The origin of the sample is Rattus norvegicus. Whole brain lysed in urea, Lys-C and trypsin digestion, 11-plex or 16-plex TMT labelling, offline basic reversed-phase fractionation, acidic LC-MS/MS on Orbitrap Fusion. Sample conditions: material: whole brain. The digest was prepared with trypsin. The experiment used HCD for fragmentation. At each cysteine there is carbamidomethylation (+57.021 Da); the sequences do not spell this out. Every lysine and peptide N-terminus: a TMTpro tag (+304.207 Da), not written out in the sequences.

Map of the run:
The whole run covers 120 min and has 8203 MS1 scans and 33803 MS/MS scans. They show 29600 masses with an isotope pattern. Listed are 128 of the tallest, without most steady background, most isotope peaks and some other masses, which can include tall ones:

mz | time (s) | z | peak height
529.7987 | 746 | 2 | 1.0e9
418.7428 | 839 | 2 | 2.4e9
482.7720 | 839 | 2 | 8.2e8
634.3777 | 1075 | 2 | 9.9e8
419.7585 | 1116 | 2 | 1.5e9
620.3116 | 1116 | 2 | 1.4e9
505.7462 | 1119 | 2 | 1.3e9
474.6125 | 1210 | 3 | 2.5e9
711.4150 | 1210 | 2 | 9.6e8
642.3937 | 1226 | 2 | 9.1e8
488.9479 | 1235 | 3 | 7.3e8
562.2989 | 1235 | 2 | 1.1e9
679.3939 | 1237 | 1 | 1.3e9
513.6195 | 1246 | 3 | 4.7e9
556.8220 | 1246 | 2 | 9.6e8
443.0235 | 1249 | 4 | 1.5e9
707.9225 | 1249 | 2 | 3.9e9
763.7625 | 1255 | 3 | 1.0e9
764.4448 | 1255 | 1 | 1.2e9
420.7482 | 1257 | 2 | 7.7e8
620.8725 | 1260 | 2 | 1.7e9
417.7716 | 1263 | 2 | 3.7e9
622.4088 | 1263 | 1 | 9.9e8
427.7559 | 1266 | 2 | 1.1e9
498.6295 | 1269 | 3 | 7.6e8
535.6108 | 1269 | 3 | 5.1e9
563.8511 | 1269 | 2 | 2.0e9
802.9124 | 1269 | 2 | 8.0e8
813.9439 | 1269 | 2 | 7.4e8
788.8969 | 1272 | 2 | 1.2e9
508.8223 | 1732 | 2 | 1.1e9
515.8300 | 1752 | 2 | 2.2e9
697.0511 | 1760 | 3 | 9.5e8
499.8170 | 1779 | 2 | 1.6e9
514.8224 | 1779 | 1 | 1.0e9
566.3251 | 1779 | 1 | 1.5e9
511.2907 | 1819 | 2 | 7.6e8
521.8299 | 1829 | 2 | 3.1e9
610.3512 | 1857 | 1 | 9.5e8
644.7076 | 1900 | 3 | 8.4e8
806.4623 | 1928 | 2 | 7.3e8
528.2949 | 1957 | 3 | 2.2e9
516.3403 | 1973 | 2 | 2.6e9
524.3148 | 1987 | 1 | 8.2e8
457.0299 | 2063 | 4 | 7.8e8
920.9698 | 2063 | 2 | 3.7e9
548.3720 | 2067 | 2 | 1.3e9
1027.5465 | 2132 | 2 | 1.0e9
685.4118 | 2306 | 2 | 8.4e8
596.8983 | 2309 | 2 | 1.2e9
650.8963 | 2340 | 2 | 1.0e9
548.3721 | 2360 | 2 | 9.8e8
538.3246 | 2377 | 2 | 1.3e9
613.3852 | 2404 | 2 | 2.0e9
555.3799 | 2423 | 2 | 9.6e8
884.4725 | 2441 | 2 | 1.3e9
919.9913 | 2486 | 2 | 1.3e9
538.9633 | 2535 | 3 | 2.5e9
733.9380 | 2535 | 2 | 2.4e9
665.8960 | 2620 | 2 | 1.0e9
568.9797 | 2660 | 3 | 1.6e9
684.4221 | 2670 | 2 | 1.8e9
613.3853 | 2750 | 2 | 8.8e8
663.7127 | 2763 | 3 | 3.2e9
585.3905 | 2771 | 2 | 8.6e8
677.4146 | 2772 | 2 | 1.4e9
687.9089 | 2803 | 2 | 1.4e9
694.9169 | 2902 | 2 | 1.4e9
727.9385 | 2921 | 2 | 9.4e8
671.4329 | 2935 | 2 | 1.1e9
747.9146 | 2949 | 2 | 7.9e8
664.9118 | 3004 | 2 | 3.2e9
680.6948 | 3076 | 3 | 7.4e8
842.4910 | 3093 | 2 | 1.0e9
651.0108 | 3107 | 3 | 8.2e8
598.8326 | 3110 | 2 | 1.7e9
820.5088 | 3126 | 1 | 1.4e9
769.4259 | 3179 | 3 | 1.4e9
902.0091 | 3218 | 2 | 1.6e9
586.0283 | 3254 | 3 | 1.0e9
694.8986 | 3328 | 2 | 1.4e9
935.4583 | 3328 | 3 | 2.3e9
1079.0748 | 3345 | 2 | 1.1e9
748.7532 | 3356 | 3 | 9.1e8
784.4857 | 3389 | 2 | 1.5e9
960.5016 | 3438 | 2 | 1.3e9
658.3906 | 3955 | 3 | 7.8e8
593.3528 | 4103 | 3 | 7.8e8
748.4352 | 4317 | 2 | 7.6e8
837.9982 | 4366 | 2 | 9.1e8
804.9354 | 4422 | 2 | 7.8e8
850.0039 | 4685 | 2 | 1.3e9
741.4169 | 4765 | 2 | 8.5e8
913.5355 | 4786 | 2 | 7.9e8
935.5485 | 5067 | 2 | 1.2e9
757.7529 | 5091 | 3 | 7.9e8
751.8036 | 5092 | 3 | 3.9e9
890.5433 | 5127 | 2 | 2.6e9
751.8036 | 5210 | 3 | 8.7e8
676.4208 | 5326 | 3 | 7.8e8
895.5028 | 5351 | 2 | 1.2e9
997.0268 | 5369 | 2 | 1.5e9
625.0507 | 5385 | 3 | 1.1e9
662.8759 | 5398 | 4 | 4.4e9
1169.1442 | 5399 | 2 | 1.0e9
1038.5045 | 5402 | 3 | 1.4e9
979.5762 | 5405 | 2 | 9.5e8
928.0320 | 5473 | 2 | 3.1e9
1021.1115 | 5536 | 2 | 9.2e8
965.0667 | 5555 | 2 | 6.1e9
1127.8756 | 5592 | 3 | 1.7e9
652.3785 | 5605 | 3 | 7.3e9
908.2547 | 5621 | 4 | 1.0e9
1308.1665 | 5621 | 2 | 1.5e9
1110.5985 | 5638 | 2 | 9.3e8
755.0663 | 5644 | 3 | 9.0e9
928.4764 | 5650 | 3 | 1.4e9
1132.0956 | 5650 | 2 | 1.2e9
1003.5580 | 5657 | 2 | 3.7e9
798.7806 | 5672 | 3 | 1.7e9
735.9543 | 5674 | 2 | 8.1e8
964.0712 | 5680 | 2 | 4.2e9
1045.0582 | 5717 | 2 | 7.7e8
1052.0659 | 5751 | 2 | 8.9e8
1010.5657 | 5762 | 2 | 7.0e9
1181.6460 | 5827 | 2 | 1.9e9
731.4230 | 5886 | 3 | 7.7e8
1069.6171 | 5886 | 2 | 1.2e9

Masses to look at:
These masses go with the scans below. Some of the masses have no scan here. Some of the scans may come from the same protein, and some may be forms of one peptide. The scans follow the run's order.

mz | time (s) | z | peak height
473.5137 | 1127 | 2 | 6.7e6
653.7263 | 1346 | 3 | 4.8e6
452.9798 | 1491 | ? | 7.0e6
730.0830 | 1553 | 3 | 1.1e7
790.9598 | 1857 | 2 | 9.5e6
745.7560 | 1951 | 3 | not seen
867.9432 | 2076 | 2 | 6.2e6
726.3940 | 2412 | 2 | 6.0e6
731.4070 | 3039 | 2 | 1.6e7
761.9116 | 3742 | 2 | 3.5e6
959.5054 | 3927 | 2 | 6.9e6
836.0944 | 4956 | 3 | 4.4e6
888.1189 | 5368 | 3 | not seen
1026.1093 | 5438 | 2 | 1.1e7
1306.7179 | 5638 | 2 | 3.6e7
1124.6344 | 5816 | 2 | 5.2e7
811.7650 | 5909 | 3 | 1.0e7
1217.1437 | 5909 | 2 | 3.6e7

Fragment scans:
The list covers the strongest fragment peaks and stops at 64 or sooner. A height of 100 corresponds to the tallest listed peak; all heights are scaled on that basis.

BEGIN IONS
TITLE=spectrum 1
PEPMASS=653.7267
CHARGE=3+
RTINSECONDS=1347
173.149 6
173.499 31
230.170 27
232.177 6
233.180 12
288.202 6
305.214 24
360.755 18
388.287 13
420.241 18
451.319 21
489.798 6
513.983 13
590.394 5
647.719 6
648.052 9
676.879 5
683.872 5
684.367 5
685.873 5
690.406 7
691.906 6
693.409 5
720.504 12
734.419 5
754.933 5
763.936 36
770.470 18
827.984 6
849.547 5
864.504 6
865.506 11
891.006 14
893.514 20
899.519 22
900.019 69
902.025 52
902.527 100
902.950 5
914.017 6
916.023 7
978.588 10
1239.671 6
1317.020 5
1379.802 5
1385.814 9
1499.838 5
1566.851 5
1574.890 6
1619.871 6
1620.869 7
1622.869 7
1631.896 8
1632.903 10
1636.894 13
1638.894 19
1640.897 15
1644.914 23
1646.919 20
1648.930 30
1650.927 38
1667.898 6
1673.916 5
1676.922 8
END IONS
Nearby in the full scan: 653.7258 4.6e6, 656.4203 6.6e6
Ions assigned: 305.21: cleaved tag; 451.32: y1+; 360.76: y3++; 770.47: y7++; 420.24: b1+; 513.98: y7+++; 720.50: y3+; 978.59: y5+; 648.05: parent-NH3+++; 489.80: y5++; 1239.67: b5+; 647.72: parent-H2O+++; 590.39: y2-NH3+; 849.55: y4+; 676.88: b6++; 754.93: b7++
Possible identities: {"DKEEEIRK": "99%"}
Source protein: Sodium/hydrogen exchanger 1 (Slc9a1, P26431)

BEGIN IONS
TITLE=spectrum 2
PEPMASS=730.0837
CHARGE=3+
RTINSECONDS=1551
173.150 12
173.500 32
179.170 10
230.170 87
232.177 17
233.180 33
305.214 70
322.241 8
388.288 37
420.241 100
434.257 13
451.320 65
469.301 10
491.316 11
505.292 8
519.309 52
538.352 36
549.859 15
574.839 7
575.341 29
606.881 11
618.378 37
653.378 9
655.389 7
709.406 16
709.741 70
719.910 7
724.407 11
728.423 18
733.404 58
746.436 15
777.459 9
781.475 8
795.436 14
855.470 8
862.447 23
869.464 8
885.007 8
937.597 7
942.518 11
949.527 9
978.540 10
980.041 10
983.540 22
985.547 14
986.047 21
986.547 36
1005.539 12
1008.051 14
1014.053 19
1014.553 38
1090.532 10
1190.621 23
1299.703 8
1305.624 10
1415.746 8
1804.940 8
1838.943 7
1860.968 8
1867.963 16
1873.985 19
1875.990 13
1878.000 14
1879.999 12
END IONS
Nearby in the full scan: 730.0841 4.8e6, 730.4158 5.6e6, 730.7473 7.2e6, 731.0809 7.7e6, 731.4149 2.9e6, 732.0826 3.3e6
Ions assigned: 420.24: b1+; 305.21: cleaved tag; 451.32: y1+; 733.40: b4+; 519.31: b2+; 618.38: b3+; 862.45: b5+; 728.42: y7++; 549.86: y4++; 724.41: parent-NH3+++; 491.32: a2+; 606.88: y5++; 1090.53: b7+; 1305.62: b9+; 885.01: y10++; 869.46: b10++; 719.91: y7-NH3++; 655.39: y6-NH3++
Possible identities: {"DVVDENNTNKK": "99%"}
Source protein: Neurofibromin (Nf1, P97526)

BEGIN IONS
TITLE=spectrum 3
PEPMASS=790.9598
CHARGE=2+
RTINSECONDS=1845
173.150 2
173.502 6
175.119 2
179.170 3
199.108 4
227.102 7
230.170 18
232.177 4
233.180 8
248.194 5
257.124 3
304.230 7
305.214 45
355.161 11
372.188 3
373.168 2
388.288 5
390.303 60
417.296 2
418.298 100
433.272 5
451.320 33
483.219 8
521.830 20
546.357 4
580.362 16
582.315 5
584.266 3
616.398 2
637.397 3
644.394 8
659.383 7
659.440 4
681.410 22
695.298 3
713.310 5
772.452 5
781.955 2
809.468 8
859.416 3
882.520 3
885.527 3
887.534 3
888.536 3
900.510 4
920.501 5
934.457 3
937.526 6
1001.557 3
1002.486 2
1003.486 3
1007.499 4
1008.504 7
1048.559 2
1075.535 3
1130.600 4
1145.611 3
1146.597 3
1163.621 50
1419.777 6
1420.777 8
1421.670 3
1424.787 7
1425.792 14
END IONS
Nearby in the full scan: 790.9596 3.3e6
Ions assigned: 418.30: b1+; 390.30: a1+; 1163.62: y7+; 305.21: cleaved tag; 451.32: y1+; 681.41: y3+; 580.36: y2+; 355.16: internal-PEQ; 809.47: y4+; 644.39: b3+; 483.22: internal-PEQQ; 227.10: internal-PE; 937.53: y5+; 920.50: y5-NH3+; 713.31: internal-PEQQTE; 772.45: b4+; 582.32: y7++; 900.51: b5+; 1130.60: b7+; 199.11: internal-PE-CO; 1145.61: y7-H2O+; 1001.56: b6+; 257.12: internal-QQ; 1146.60: y7-NH3+; 584.27: internal-PEQQT; 616.40: a3+; 1048.56: y6-H2O+; 781.96: parent-H2O++
Possible identities: {"LPEQQTEK": "99%"}
Source protein: Brefeldin A-inhibited guanine nucleotide-exchange protein 1 (Arfgef1, D4A631)

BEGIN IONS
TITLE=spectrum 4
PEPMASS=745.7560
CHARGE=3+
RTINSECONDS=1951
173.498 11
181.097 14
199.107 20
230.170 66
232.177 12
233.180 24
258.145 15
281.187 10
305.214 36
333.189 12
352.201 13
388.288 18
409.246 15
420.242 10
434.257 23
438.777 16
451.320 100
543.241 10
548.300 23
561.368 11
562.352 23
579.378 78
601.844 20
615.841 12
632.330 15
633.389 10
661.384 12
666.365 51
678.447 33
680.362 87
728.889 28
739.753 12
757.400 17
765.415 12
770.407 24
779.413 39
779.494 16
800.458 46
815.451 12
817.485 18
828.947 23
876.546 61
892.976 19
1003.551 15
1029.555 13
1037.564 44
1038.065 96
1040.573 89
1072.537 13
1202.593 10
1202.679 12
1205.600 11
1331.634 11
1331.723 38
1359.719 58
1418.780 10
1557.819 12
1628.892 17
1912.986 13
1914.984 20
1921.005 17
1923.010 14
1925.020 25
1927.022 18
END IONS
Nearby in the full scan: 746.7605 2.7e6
Ions assigned: 451.32: y1+; 680.36: b10++; 579.38: y2+; 876.55: y5+; 1359.72: b10+; 800.46: b4-NH3+; 779.41: b12++; 1331.72: a10+; 305.21: cleaved tag; 678.45: y3+; 728.89: b11++; 770.41: b12-H2O++; 434.26: b1+; 548.30: b2+; 828.95: b13++; 562.35: y2-NH3+; 199.11: internal-PT; 892.98: b14++; 817.49: b4+; 779.49: y4+; 438.78: y5++; 409.25: b4++; 181.10: internal-PT-H2O; 615.84: b9++; 739.75: parent-H2O+++; 661.38: b3+; 1557.82: b12+; 561.37: y2-H2O+; 633.39: a3+; 1418.78: y11+; 543.24: internal-PASSAE
Possible identities: {"ENLRPASSAEPTVQK": "99%"}
Source protein: Junctophilin (Jph3, D3ZWH2)

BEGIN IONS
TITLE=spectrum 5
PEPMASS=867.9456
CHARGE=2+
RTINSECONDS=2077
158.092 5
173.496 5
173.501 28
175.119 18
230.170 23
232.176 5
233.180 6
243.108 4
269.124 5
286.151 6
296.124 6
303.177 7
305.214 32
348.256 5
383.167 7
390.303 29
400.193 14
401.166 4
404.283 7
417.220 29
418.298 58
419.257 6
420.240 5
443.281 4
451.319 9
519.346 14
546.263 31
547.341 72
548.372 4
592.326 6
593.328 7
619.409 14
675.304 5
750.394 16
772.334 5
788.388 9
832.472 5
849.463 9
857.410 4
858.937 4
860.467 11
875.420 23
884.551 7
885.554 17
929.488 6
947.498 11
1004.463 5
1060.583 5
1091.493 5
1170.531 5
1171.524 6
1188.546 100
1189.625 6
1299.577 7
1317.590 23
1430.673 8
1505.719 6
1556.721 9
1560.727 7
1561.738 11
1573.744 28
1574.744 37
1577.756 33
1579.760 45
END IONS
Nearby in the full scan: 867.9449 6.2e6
Ions assigned: 1188.55: y10+; 547.34: b2+; 418.30: b1+; 305.21: cleaved tag; 546.26: y4+; 390.30: a1+; 417.22: y3+; 875.42: y7+; 1317.59: y11+; 175.12: y1+; 400.19: y3-NH3+; 519.35: a2+; 860.47: b5+; 947.50: b6+; 788.39: y6+; 303.18: y2+; 1299.58: y11-H2O+; 1189.63: b8+; 929.49: b6-H2O+; 286.15: y2-NH3+; 1171.52: y10-NH3+; 1060.58: b7+; 1170.53: y10-H2O+; 1004.46: y8+; 158.09: y1-NH3+; 832.47: a5+; 675.30: y5+; 1091.49: y9+; 401.17: internal-PSES; 857.41: y7-H2O+; 243.11: internal-NQ; 858.94: parent-H2O++
Possible identities: {"LEPSESLEENQR": "99%"}
Source protein: Neurofibromin (Nf1, P97526)

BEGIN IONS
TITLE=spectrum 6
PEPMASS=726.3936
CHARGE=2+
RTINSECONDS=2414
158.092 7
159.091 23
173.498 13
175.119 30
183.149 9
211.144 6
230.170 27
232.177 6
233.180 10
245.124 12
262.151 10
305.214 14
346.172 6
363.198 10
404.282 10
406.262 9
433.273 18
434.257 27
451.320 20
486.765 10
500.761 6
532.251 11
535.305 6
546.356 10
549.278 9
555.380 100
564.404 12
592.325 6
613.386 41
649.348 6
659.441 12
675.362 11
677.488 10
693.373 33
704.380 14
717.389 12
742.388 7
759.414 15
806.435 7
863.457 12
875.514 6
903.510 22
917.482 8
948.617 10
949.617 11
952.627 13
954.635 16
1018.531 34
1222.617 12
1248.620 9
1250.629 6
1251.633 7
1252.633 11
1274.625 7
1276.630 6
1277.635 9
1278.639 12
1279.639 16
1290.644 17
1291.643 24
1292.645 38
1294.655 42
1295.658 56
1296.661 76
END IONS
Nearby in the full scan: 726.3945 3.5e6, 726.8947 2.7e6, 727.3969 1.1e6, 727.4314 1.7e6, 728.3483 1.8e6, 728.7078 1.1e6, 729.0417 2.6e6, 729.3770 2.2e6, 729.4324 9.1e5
Ions assigned: 1018.53: y9+; 693.37: b4+; 175.12: y1+; 434.26: b1+; 159.09: imm. W; 903.51: b6+; 759.41: y6+; 305.21: cleaved tag; 717.39: parent-H2O++; 245.12: y2-NH3+; 532.25: y4-NH3+; 675.36: b4-H2O+; 262.15: y2+; 363.20: y3+; 549.28: y4+; 406.26: a1+; 917.48: y8+; 742.39: y6-NH3+; 158.09: y1-NH3+; 592.33: b3+; 535.31: b2+; 346.17: y3-NH3+; 875.51: a6+; 500.76: y9-H2O++
Possible identities: {"ETGTPIWTSR": "99%"}
Source protein: Seizure 6-like protein (Sez6l, D4AD89)

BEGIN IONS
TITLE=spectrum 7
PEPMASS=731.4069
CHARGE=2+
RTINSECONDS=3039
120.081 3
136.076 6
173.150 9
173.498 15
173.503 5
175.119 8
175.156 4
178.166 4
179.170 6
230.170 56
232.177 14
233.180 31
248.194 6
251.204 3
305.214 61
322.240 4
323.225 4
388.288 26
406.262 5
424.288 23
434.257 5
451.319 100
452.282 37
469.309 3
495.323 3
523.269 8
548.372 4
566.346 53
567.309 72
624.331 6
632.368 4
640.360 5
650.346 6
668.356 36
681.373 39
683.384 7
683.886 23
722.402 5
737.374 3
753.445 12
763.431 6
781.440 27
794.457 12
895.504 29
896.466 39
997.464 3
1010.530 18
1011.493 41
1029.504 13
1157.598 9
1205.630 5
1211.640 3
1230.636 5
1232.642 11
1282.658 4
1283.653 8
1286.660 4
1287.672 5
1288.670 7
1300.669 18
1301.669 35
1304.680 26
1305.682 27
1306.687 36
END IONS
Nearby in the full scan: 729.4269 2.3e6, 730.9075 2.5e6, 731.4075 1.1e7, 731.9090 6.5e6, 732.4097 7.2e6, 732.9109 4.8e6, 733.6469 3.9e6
Ions assigned: 451.32: y1+; 567.31: b2+; 305.21: cleaved tag; 566.35: y2+; 1011.49: b6+; 681.37: y3+; 896.47: b5+; 452.28: b1+; 668.36: b3+; 895.50: y5+; 781.44: b4+; 424.29: a1+; 1010.53: y6+; 794.46: y4+; 753.45: a4+; 650.35: b3-H2O+; 763.43: b4-H2O+; 722.40: parent-H2O++; 640.36: a3+; 120.08: imm. F
Possible identities: {"FDTIDDK": "99%"}
Source protein: Signal recognition particle receptor subunit alpha (Srpra, Q3KRC3)

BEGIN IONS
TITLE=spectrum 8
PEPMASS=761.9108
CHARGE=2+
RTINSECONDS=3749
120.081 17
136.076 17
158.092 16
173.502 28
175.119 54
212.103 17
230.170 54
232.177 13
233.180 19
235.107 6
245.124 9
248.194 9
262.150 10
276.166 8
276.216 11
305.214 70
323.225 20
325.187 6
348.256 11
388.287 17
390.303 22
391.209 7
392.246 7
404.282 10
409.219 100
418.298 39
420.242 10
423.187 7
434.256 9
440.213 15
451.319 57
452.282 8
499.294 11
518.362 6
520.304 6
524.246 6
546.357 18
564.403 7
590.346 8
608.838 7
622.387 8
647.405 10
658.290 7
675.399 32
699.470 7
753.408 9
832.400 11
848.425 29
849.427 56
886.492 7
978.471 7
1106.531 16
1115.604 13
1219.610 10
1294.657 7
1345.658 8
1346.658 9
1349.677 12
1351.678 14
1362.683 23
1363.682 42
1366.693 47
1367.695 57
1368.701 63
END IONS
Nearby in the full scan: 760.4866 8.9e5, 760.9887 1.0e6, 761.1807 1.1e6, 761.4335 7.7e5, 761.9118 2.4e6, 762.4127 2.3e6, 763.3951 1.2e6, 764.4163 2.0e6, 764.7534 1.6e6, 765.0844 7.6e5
Ions assigned: 409.22: y3+; 305.21: cleaved tag; 175.12: y1+; 418.30: b1+; 675.40: b3+; 848.43: y7+; 390.30: a1+; 546.36: b2+; 120.08: imm. F; 158.09: y1-NH3+; 440.21: internal-PNLD; 647.41: a3+; 262.15: y2+; 245.12: y2-NH3+; 391.21: y3-H2O+; 886.49: b5+; 325.19: internal-PNL; 524.25: y4+; 518.36: a2+
Possible identities: {"LQEPNLDFSR": "99%"}
Source protein: Nucleoporin 205 (Nup205, A0A8I5ZJ67)

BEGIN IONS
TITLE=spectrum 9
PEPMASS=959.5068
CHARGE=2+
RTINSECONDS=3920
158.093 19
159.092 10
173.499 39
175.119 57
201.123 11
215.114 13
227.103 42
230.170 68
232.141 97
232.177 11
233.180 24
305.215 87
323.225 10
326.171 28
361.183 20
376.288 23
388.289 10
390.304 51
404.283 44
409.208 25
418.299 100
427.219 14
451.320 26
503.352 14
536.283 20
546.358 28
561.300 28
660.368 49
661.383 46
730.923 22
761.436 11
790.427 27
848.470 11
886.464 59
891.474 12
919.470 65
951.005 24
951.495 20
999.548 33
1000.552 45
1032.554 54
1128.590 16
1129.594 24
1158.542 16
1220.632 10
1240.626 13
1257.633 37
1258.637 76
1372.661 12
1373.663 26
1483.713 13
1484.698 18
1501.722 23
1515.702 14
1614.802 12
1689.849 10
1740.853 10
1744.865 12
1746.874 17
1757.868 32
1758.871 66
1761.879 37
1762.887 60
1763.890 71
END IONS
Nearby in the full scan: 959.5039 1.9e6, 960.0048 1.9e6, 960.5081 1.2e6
Ions assigned: 418.30: b1+; 232.14: y2+; 305.22: cleaved tag; 919.47: b5+; 886.46: y8+; 175.12: y1+; 1032.55: b6+; 390.30: a1+; 660.37: y6+; 661.38: b3+; 227.10: internal-PE; 1257.63: y11+; 999.55: y9+; 546.36: b2+; 326.17: internal-PEV; 561.30: y5+; 790.43: b4+; 361.18: y3+; 158.09: y1-NH3+; 1128.59: y10+; 427.22: internal-PEVT; 215.11: y2-NH3+; 1372.66: y12+; 891.47: a5+; 201.12: internal-VT
Possible identities: {"LQDEELPEVTVEGR": "99%"}
Source protein: endothelin-converting enzyme 1 (Ece2, A0A8I6ATJ1)

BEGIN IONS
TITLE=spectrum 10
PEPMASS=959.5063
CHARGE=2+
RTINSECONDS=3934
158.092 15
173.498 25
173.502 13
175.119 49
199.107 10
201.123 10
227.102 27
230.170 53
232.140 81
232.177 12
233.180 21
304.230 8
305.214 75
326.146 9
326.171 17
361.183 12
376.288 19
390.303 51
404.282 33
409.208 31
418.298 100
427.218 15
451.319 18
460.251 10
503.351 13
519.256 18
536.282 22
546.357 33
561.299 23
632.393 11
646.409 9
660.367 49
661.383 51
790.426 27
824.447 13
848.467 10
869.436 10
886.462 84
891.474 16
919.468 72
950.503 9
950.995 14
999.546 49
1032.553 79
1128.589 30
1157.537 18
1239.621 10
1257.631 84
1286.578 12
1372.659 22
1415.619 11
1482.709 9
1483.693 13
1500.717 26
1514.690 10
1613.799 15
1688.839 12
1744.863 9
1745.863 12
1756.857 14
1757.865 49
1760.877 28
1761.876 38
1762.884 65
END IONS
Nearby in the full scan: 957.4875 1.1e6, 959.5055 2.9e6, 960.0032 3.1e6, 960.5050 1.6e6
Same precursor as scan 9 and at about the same time. Shared peaks include that scan's y3+, y5+, y6+, y8+, y9+, y10+, y11+ and y12+.
Ions assigned: 418.30: b1+; 1257.63: y11+; 886.46: y8+; 232.14: y2+; 1032.55: b6+; 305.21: cleaved tag; 919.47: b5+; 390.30: a1+; 661.38: b3+; 660.37: y6+; 175.12: y1+; 999.55: y9+; 546.36: b2+; 1128.59: y10+; 227.10: internal-PE; 790.43: b4+; 1500.72: y13+; 561.30: y5+; 1372.66: y12+; 326.17: internal-PEV; 891.47: a5+; 427.22: internal-PEVT; 158.09: y1-NH3+; 951.00: parent-NH3++; 1483.69: y13-NH3+; 361.18: y3+; 869.44: y8-NH3+; 1239.62: y11-H2O+; 460.25: y4+; 199.11: internal-PE-CO; 201.12: internal-VT; 950.50: parent-H2O++; 1482.71: y13-H2O+
Possible identities: {"LQDEELPEVTVEGR": "99%"}
Source protein: endothelin-converting enzyme 1 (Ece2, A0A8I6ATJ1)

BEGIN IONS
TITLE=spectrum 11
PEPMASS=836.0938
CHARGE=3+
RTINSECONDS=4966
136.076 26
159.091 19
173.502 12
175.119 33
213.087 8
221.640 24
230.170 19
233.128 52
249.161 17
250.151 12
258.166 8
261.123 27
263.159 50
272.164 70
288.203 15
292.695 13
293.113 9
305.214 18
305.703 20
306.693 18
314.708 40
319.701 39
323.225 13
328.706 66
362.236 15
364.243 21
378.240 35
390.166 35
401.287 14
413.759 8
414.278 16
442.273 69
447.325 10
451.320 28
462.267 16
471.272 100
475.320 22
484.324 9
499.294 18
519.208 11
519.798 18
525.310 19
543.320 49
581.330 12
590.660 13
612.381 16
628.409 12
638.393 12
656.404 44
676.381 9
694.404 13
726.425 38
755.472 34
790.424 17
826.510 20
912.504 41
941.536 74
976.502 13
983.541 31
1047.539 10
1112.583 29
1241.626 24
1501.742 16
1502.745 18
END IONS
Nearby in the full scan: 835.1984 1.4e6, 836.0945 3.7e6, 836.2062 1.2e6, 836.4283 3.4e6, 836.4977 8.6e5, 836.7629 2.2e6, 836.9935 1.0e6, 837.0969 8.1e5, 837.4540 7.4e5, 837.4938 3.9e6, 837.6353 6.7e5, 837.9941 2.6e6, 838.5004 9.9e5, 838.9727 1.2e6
Ions assigned: 471.27: b6++; 941.54: b6+; 272.16: b2++; 442.27: b1+; 328.71: b3++; 233.13: internal-PY-CO; 263.16: b2-H2O++; 543.32: b2+; 656.40: b3+; 912.50: y7-CH4SO+; 319.70: b3-H2O++; 726.43: y6-CH4SO+; 390.17: internal-PYE; 378.24: b4++; 755.47: b4+; 175.12: y1+; 983.54: y8-CH4SO+; 1112.58: y9-CH4SO+; 261.12: internal-PY; 136.08: imm. Y; 1241.63: y10-CH4SO+; 221.64: b1++; 826.51: b5+; 159.09: imm. W; 525.31: b2-H2O+; 519.80: b7++; 1502.75: y12-CH4SO+ isotope; 305.21: cleaved tag; 790.42: y6+; 414.28: a1+; 462.27: b6-H2O++; 1501.74: y12-CH4SO+; 612.38: y5-CH4SO+; 288.20: y2+; 401.29: y3+; 976.50: y7+; 628.41: a3+; 638.39: b3-H2O+; 519.21: internal-PYEE; 1047.54: y8+; 484.32: y4-CH4SO+; 676.38: y5+; 293.11: internal-YE; 213.09: internal-DP; 413.76: b5++
Possible identities: {"HTLVADPYEEAWNQM(ox)LLR": "99%"}
Source protein: Sodium/hydrogen exchanger 1 (Slc9a1, P26431)

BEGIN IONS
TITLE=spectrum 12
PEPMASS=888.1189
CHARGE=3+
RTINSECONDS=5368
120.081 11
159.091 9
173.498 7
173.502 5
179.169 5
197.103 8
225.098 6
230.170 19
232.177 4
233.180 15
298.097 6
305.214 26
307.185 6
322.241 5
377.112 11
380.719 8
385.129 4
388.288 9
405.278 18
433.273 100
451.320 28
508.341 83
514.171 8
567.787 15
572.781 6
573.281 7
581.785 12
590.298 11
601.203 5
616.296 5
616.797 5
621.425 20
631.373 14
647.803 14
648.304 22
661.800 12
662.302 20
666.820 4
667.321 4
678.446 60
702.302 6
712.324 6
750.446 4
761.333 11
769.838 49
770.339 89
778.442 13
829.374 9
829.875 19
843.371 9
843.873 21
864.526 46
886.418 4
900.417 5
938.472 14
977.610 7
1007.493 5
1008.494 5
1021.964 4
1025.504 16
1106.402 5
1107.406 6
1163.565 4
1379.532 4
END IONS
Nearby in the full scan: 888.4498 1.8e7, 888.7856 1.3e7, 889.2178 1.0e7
Ions assigned: 433.27: b1+; 770.34: b10++ isotope; 508.34: y2+; 678.45: y4+; 769.84: b10++; 864.53: y5+; 451.32: y1+; 305.21: cleaved tag; 621.43: y3+; 405.28: a1+; 1025.50: b6+; 938.47: b5+; 631.37: b3+; 778.44: b4+; 581.79: b7++; 661.80: b8++; 377.11: internal-CTD; 120.08: imm. F; 159.09: imm. W; 843.37: b11++; 514.17: internal-HCTD; 197.10: internal-SH-CO; 573.28: b7-H2O++ isotope; 977.61: y6+; 572.78: b7-H2O++; 225.10: internal-SH; 298.10: internal-HC; 712.32: b9++; 1008.49: b6-H2O+ isotope; 1007.49: b6-H2O+; 750.45: a4+; 385.13: internal-CSH
Possible identities: {"QPTFCSHCTDFIWGIGK": "99%"}
Source protein: Protein kinase C gamma type (Prkcg, P63319)

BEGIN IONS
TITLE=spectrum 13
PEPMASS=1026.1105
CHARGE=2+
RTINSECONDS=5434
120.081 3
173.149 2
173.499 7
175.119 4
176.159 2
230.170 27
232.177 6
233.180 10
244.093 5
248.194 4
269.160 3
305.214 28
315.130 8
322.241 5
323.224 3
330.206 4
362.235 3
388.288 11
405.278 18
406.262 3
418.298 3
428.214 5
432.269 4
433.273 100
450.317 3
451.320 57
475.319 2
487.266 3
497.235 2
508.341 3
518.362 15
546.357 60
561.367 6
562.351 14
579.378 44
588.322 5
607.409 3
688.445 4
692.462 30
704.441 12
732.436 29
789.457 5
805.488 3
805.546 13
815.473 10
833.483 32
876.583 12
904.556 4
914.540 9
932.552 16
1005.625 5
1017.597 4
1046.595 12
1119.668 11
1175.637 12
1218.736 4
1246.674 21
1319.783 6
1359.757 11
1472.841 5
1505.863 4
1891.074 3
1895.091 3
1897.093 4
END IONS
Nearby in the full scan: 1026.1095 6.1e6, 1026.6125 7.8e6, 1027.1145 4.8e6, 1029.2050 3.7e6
Ions assigned: 433.27: b1+; 546.36: b2+; 451.32: y1+; 579.38: y2+; 833.48: b4+; 692.46: y3+; 732.44: b3+; 305.21: cleaved tag; 1246.67: b8+; 405.28: a1+; 932.55: b5+; 518.36: a2+; 562.35: y2-NH3+; 805.55: y4+; 704.44: a3+; 1175.64: b7+; 876.58: y5+; 1046.60: b6+; 1359.76: b9+; 1119.67: y7+; 815.47: b4-H2O+; 914.54: b5-H2O+; 315.13: internal-NEA; 1319.78: y9+; 561.37: y2-H2O+; 428.21: internal-NEAL; 244.09: internal-NE; 1005.63: y6+; 1472.84: b10+; 1505.86: y10+; 904.56: a5+; 1218.74: y8+; 1017.60: parent-NH3++; 805.49: a4+
Possible identities: {"QIWTVNEALIQK": "99%"}
Source protein: Probable E3 ubiquitin-protein ligase HERC4 (Herc4, Q5PQN1)

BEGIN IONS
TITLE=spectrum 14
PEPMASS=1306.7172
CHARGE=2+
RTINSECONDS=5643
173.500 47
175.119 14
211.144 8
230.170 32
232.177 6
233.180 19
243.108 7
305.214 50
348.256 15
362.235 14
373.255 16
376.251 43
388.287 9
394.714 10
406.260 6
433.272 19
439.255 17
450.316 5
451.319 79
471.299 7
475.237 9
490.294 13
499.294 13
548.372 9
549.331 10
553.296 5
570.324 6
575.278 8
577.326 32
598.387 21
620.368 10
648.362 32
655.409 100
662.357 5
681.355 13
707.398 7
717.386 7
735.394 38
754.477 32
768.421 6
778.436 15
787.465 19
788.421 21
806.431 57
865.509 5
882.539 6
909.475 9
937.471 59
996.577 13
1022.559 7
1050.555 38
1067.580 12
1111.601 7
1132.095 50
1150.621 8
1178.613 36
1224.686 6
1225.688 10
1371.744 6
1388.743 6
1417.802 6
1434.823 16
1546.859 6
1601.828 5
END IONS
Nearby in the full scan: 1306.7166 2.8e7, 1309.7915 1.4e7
Ions assigned: 655.41: y3+; 451.32: y1+; 937.47: b8+; 806.43: b7+; 305.21: cleaved tag; 376.25: b1+; 735.39: b6+; 1050.56: b9+; 1178.61: b10+; 648.36: b5+; 754.48: y4+; 577.33: b4+; 598.39: y2+; 788.42: b7-H2O+; 433.27: b2+; 439.26: internal-PLLD; 1434.82: y10+; 778.44: a7+; 348.26: a1+; 490.29: b3+; 681.36: internal-PLLDNQ; 996.58: y6+; 620.37: a5+; 549.33: a4+; 909.48: a8+; 211.14: internal-PL; 1150.62: a10+; 1022.56: a9+; 243.11: internal-NQ; 1111.60: y7+; 707.40: a6+; 717.39: b6-H2O+; 882.54: y5+; 1224.69: y8+; 1388.74: b12+; 1417.80: y10-NH3+; 553.30: internal-PLLDN; 865.51: y5-NH3+
Possible identities: {"AGGSASAMLQPLLDNQVGFK": "99%"}
Source protein: Proteasome subunit beta type-1 (Psmb1, P18421)

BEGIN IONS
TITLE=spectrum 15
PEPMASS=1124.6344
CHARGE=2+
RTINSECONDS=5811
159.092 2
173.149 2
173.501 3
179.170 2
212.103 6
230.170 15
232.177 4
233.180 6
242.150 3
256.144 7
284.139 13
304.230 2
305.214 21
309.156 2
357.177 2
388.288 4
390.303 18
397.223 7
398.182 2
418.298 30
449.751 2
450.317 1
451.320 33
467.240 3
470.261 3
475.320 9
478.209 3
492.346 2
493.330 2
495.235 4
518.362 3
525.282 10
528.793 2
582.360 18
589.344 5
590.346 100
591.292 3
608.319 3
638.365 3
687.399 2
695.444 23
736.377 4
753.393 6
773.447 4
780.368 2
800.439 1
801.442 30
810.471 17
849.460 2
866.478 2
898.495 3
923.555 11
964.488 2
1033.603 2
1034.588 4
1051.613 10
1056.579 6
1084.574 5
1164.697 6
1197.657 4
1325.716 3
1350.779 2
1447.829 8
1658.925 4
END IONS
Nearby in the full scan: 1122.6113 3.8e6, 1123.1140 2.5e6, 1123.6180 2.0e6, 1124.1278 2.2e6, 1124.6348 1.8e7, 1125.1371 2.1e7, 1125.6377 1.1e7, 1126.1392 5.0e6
Ions assigned: 590.35: b3+; 451.32: y1+; 801.44: b5+; 418.30: b1+; 695.44: y3+; 305.21: cleaved tag; 582.36: y2+; 390.30: a1+; 810.47: y4+; 284.14: internal-PW; 923.56: y5+; 525.28: internal-PWLQ; 1051.61: y6+; 475.32: b2+; 1447.83: y9+; 397.22: internal-PWL; 256.14: internal-PW-CO; 1164.70: y7+; 212.10: internal-PN; 1056.58: a7+; 753.39: internal-PWLQID; 1084.57: b7+; 1034.59: y6-NH3+; 1658.93: y11+; 736.38: internal-PNPWLQ; 773.45: a5+; 1197.66: b8+; 495.24: internal-PNPW; 608.32: internal-PNPWL; 1325.72: b9+; 242.15: internal-LQ; 898.50: b6+; 638.37: internal-PWLQI; 470.26: internal-LQID; 357.18: internal-QID; 309.16: internal-PNP; 1033.60: y6-H2O+; 159.09: imm. W; 1350.78: y8+; 398.18: internal-NPW; 687.40: b4+
Possible identities: {"IGDPNPWLQIDLMK": "99%"}
Source protein: Contactin-associated protein 1 (Cntnap1, P97846)

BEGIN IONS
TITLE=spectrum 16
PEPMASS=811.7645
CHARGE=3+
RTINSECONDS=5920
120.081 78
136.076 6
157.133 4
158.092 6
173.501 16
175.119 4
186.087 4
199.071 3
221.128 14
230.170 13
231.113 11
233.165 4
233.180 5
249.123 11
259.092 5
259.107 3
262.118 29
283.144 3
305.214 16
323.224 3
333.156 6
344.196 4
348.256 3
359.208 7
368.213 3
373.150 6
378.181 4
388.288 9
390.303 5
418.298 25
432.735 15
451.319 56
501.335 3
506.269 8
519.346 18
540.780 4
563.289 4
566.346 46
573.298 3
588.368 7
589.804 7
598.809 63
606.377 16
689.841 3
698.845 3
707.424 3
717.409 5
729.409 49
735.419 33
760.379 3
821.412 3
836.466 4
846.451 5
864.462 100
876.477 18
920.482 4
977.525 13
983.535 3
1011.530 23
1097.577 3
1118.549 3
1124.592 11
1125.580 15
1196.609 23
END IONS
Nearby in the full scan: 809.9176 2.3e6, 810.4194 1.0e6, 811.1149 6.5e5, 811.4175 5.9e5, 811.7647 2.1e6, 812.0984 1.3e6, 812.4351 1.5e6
Ions assigned: 864.46: b5+; 120.08: imm. F; 451.32: y1+; 729.41: y3+; 566.35: y2+; 735.42: b4+; 262.12: internal-FN; 418.30: b1+; 1196.61: b8+; 1011.53: b6+; 519.35: b2+; 876.48: y4+; 305.21: cleaved tag; 606.38: b3+; 1125.58: b7+; 221.13: internal-FT-CO; 977.53: y5+; 249.12: internal-FT; 1124.59: y6+; 231.11: internal-FT-H2O; 588.37: b3-H2O+; 333.16: internal-FNA; 136.08: imm. Y; 158.09: internal-NA-CO; 390.30: a1+; 846.45: b5-H2O+; 259.09: internal-EE; 717.41: b4-H2O+; 186.09: internal-NA; 836.47: a5+; 501.34: b2-H2O+; 983.54: a6+; 707.42: a4+; 1097.58: a7+
Possible identities: {"LTSEEFNAIFTFYDK": "99%"}
Source protein: Calretinin (Calb2, P47728)

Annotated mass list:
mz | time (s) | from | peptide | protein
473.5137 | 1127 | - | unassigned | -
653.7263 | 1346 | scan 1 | DKEEEIRK | Slc9a1
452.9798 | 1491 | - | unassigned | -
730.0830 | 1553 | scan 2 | DVVDENNTNKK | Nf1
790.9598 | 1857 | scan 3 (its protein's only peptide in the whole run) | LPEQQTEK | Arfgef1 (rests on one peptide)
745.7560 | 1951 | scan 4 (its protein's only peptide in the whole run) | ENLRPASSAEPTVQK | Jph3 (rests on one peptide)
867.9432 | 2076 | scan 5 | LEPSESLEENQR | Nf1
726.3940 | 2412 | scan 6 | ETGTPIWTSR | Sez6l
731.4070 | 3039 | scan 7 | FDTIDDK | Srpra
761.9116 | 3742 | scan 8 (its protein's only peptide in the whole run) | LQEPNLDFSR | Nup205 (rests on one peptide)
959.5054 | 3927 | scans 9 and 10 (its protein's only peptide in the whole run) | LQDEELPEVTVEGR | Ece2 (rests on one peptide)
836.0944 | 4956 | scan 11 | HTLVADPYEEAWNQM(ox)LLR | Slc9a1
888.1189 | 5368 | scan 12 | QPTFCSHCTDFIWGIGK | Prkcg
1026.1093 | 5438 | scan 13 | QIWTVNEALIQK | Herc4
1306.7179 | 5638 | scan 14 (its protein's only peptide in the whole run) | AGGSASAMLQPLLDNQVGFK | Psmb1 (rests on one peptide)
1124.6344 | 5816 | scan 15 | IGDPNPWLQIDLMK | Cntnap1
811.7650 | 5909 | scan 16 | LTSEEFNAIFTFYDK | Calb2
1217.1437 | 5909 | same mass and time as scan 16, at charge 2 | LTSEEFNAIFTFYDK | Calb2

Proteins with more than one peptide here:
- Scans 1 and 11: 2 peptides of Sodium/hydrogen exchanger 1 (Slc9a1, P26431). These scans cover residues 630-637 and 656-673 of its 820 residues.
- Scans 2 and 5: 2 peptides of Neurofibromin (Nf1, P97526). These scans cover residues 287-297 and 1328-1339 of its 2820 residues.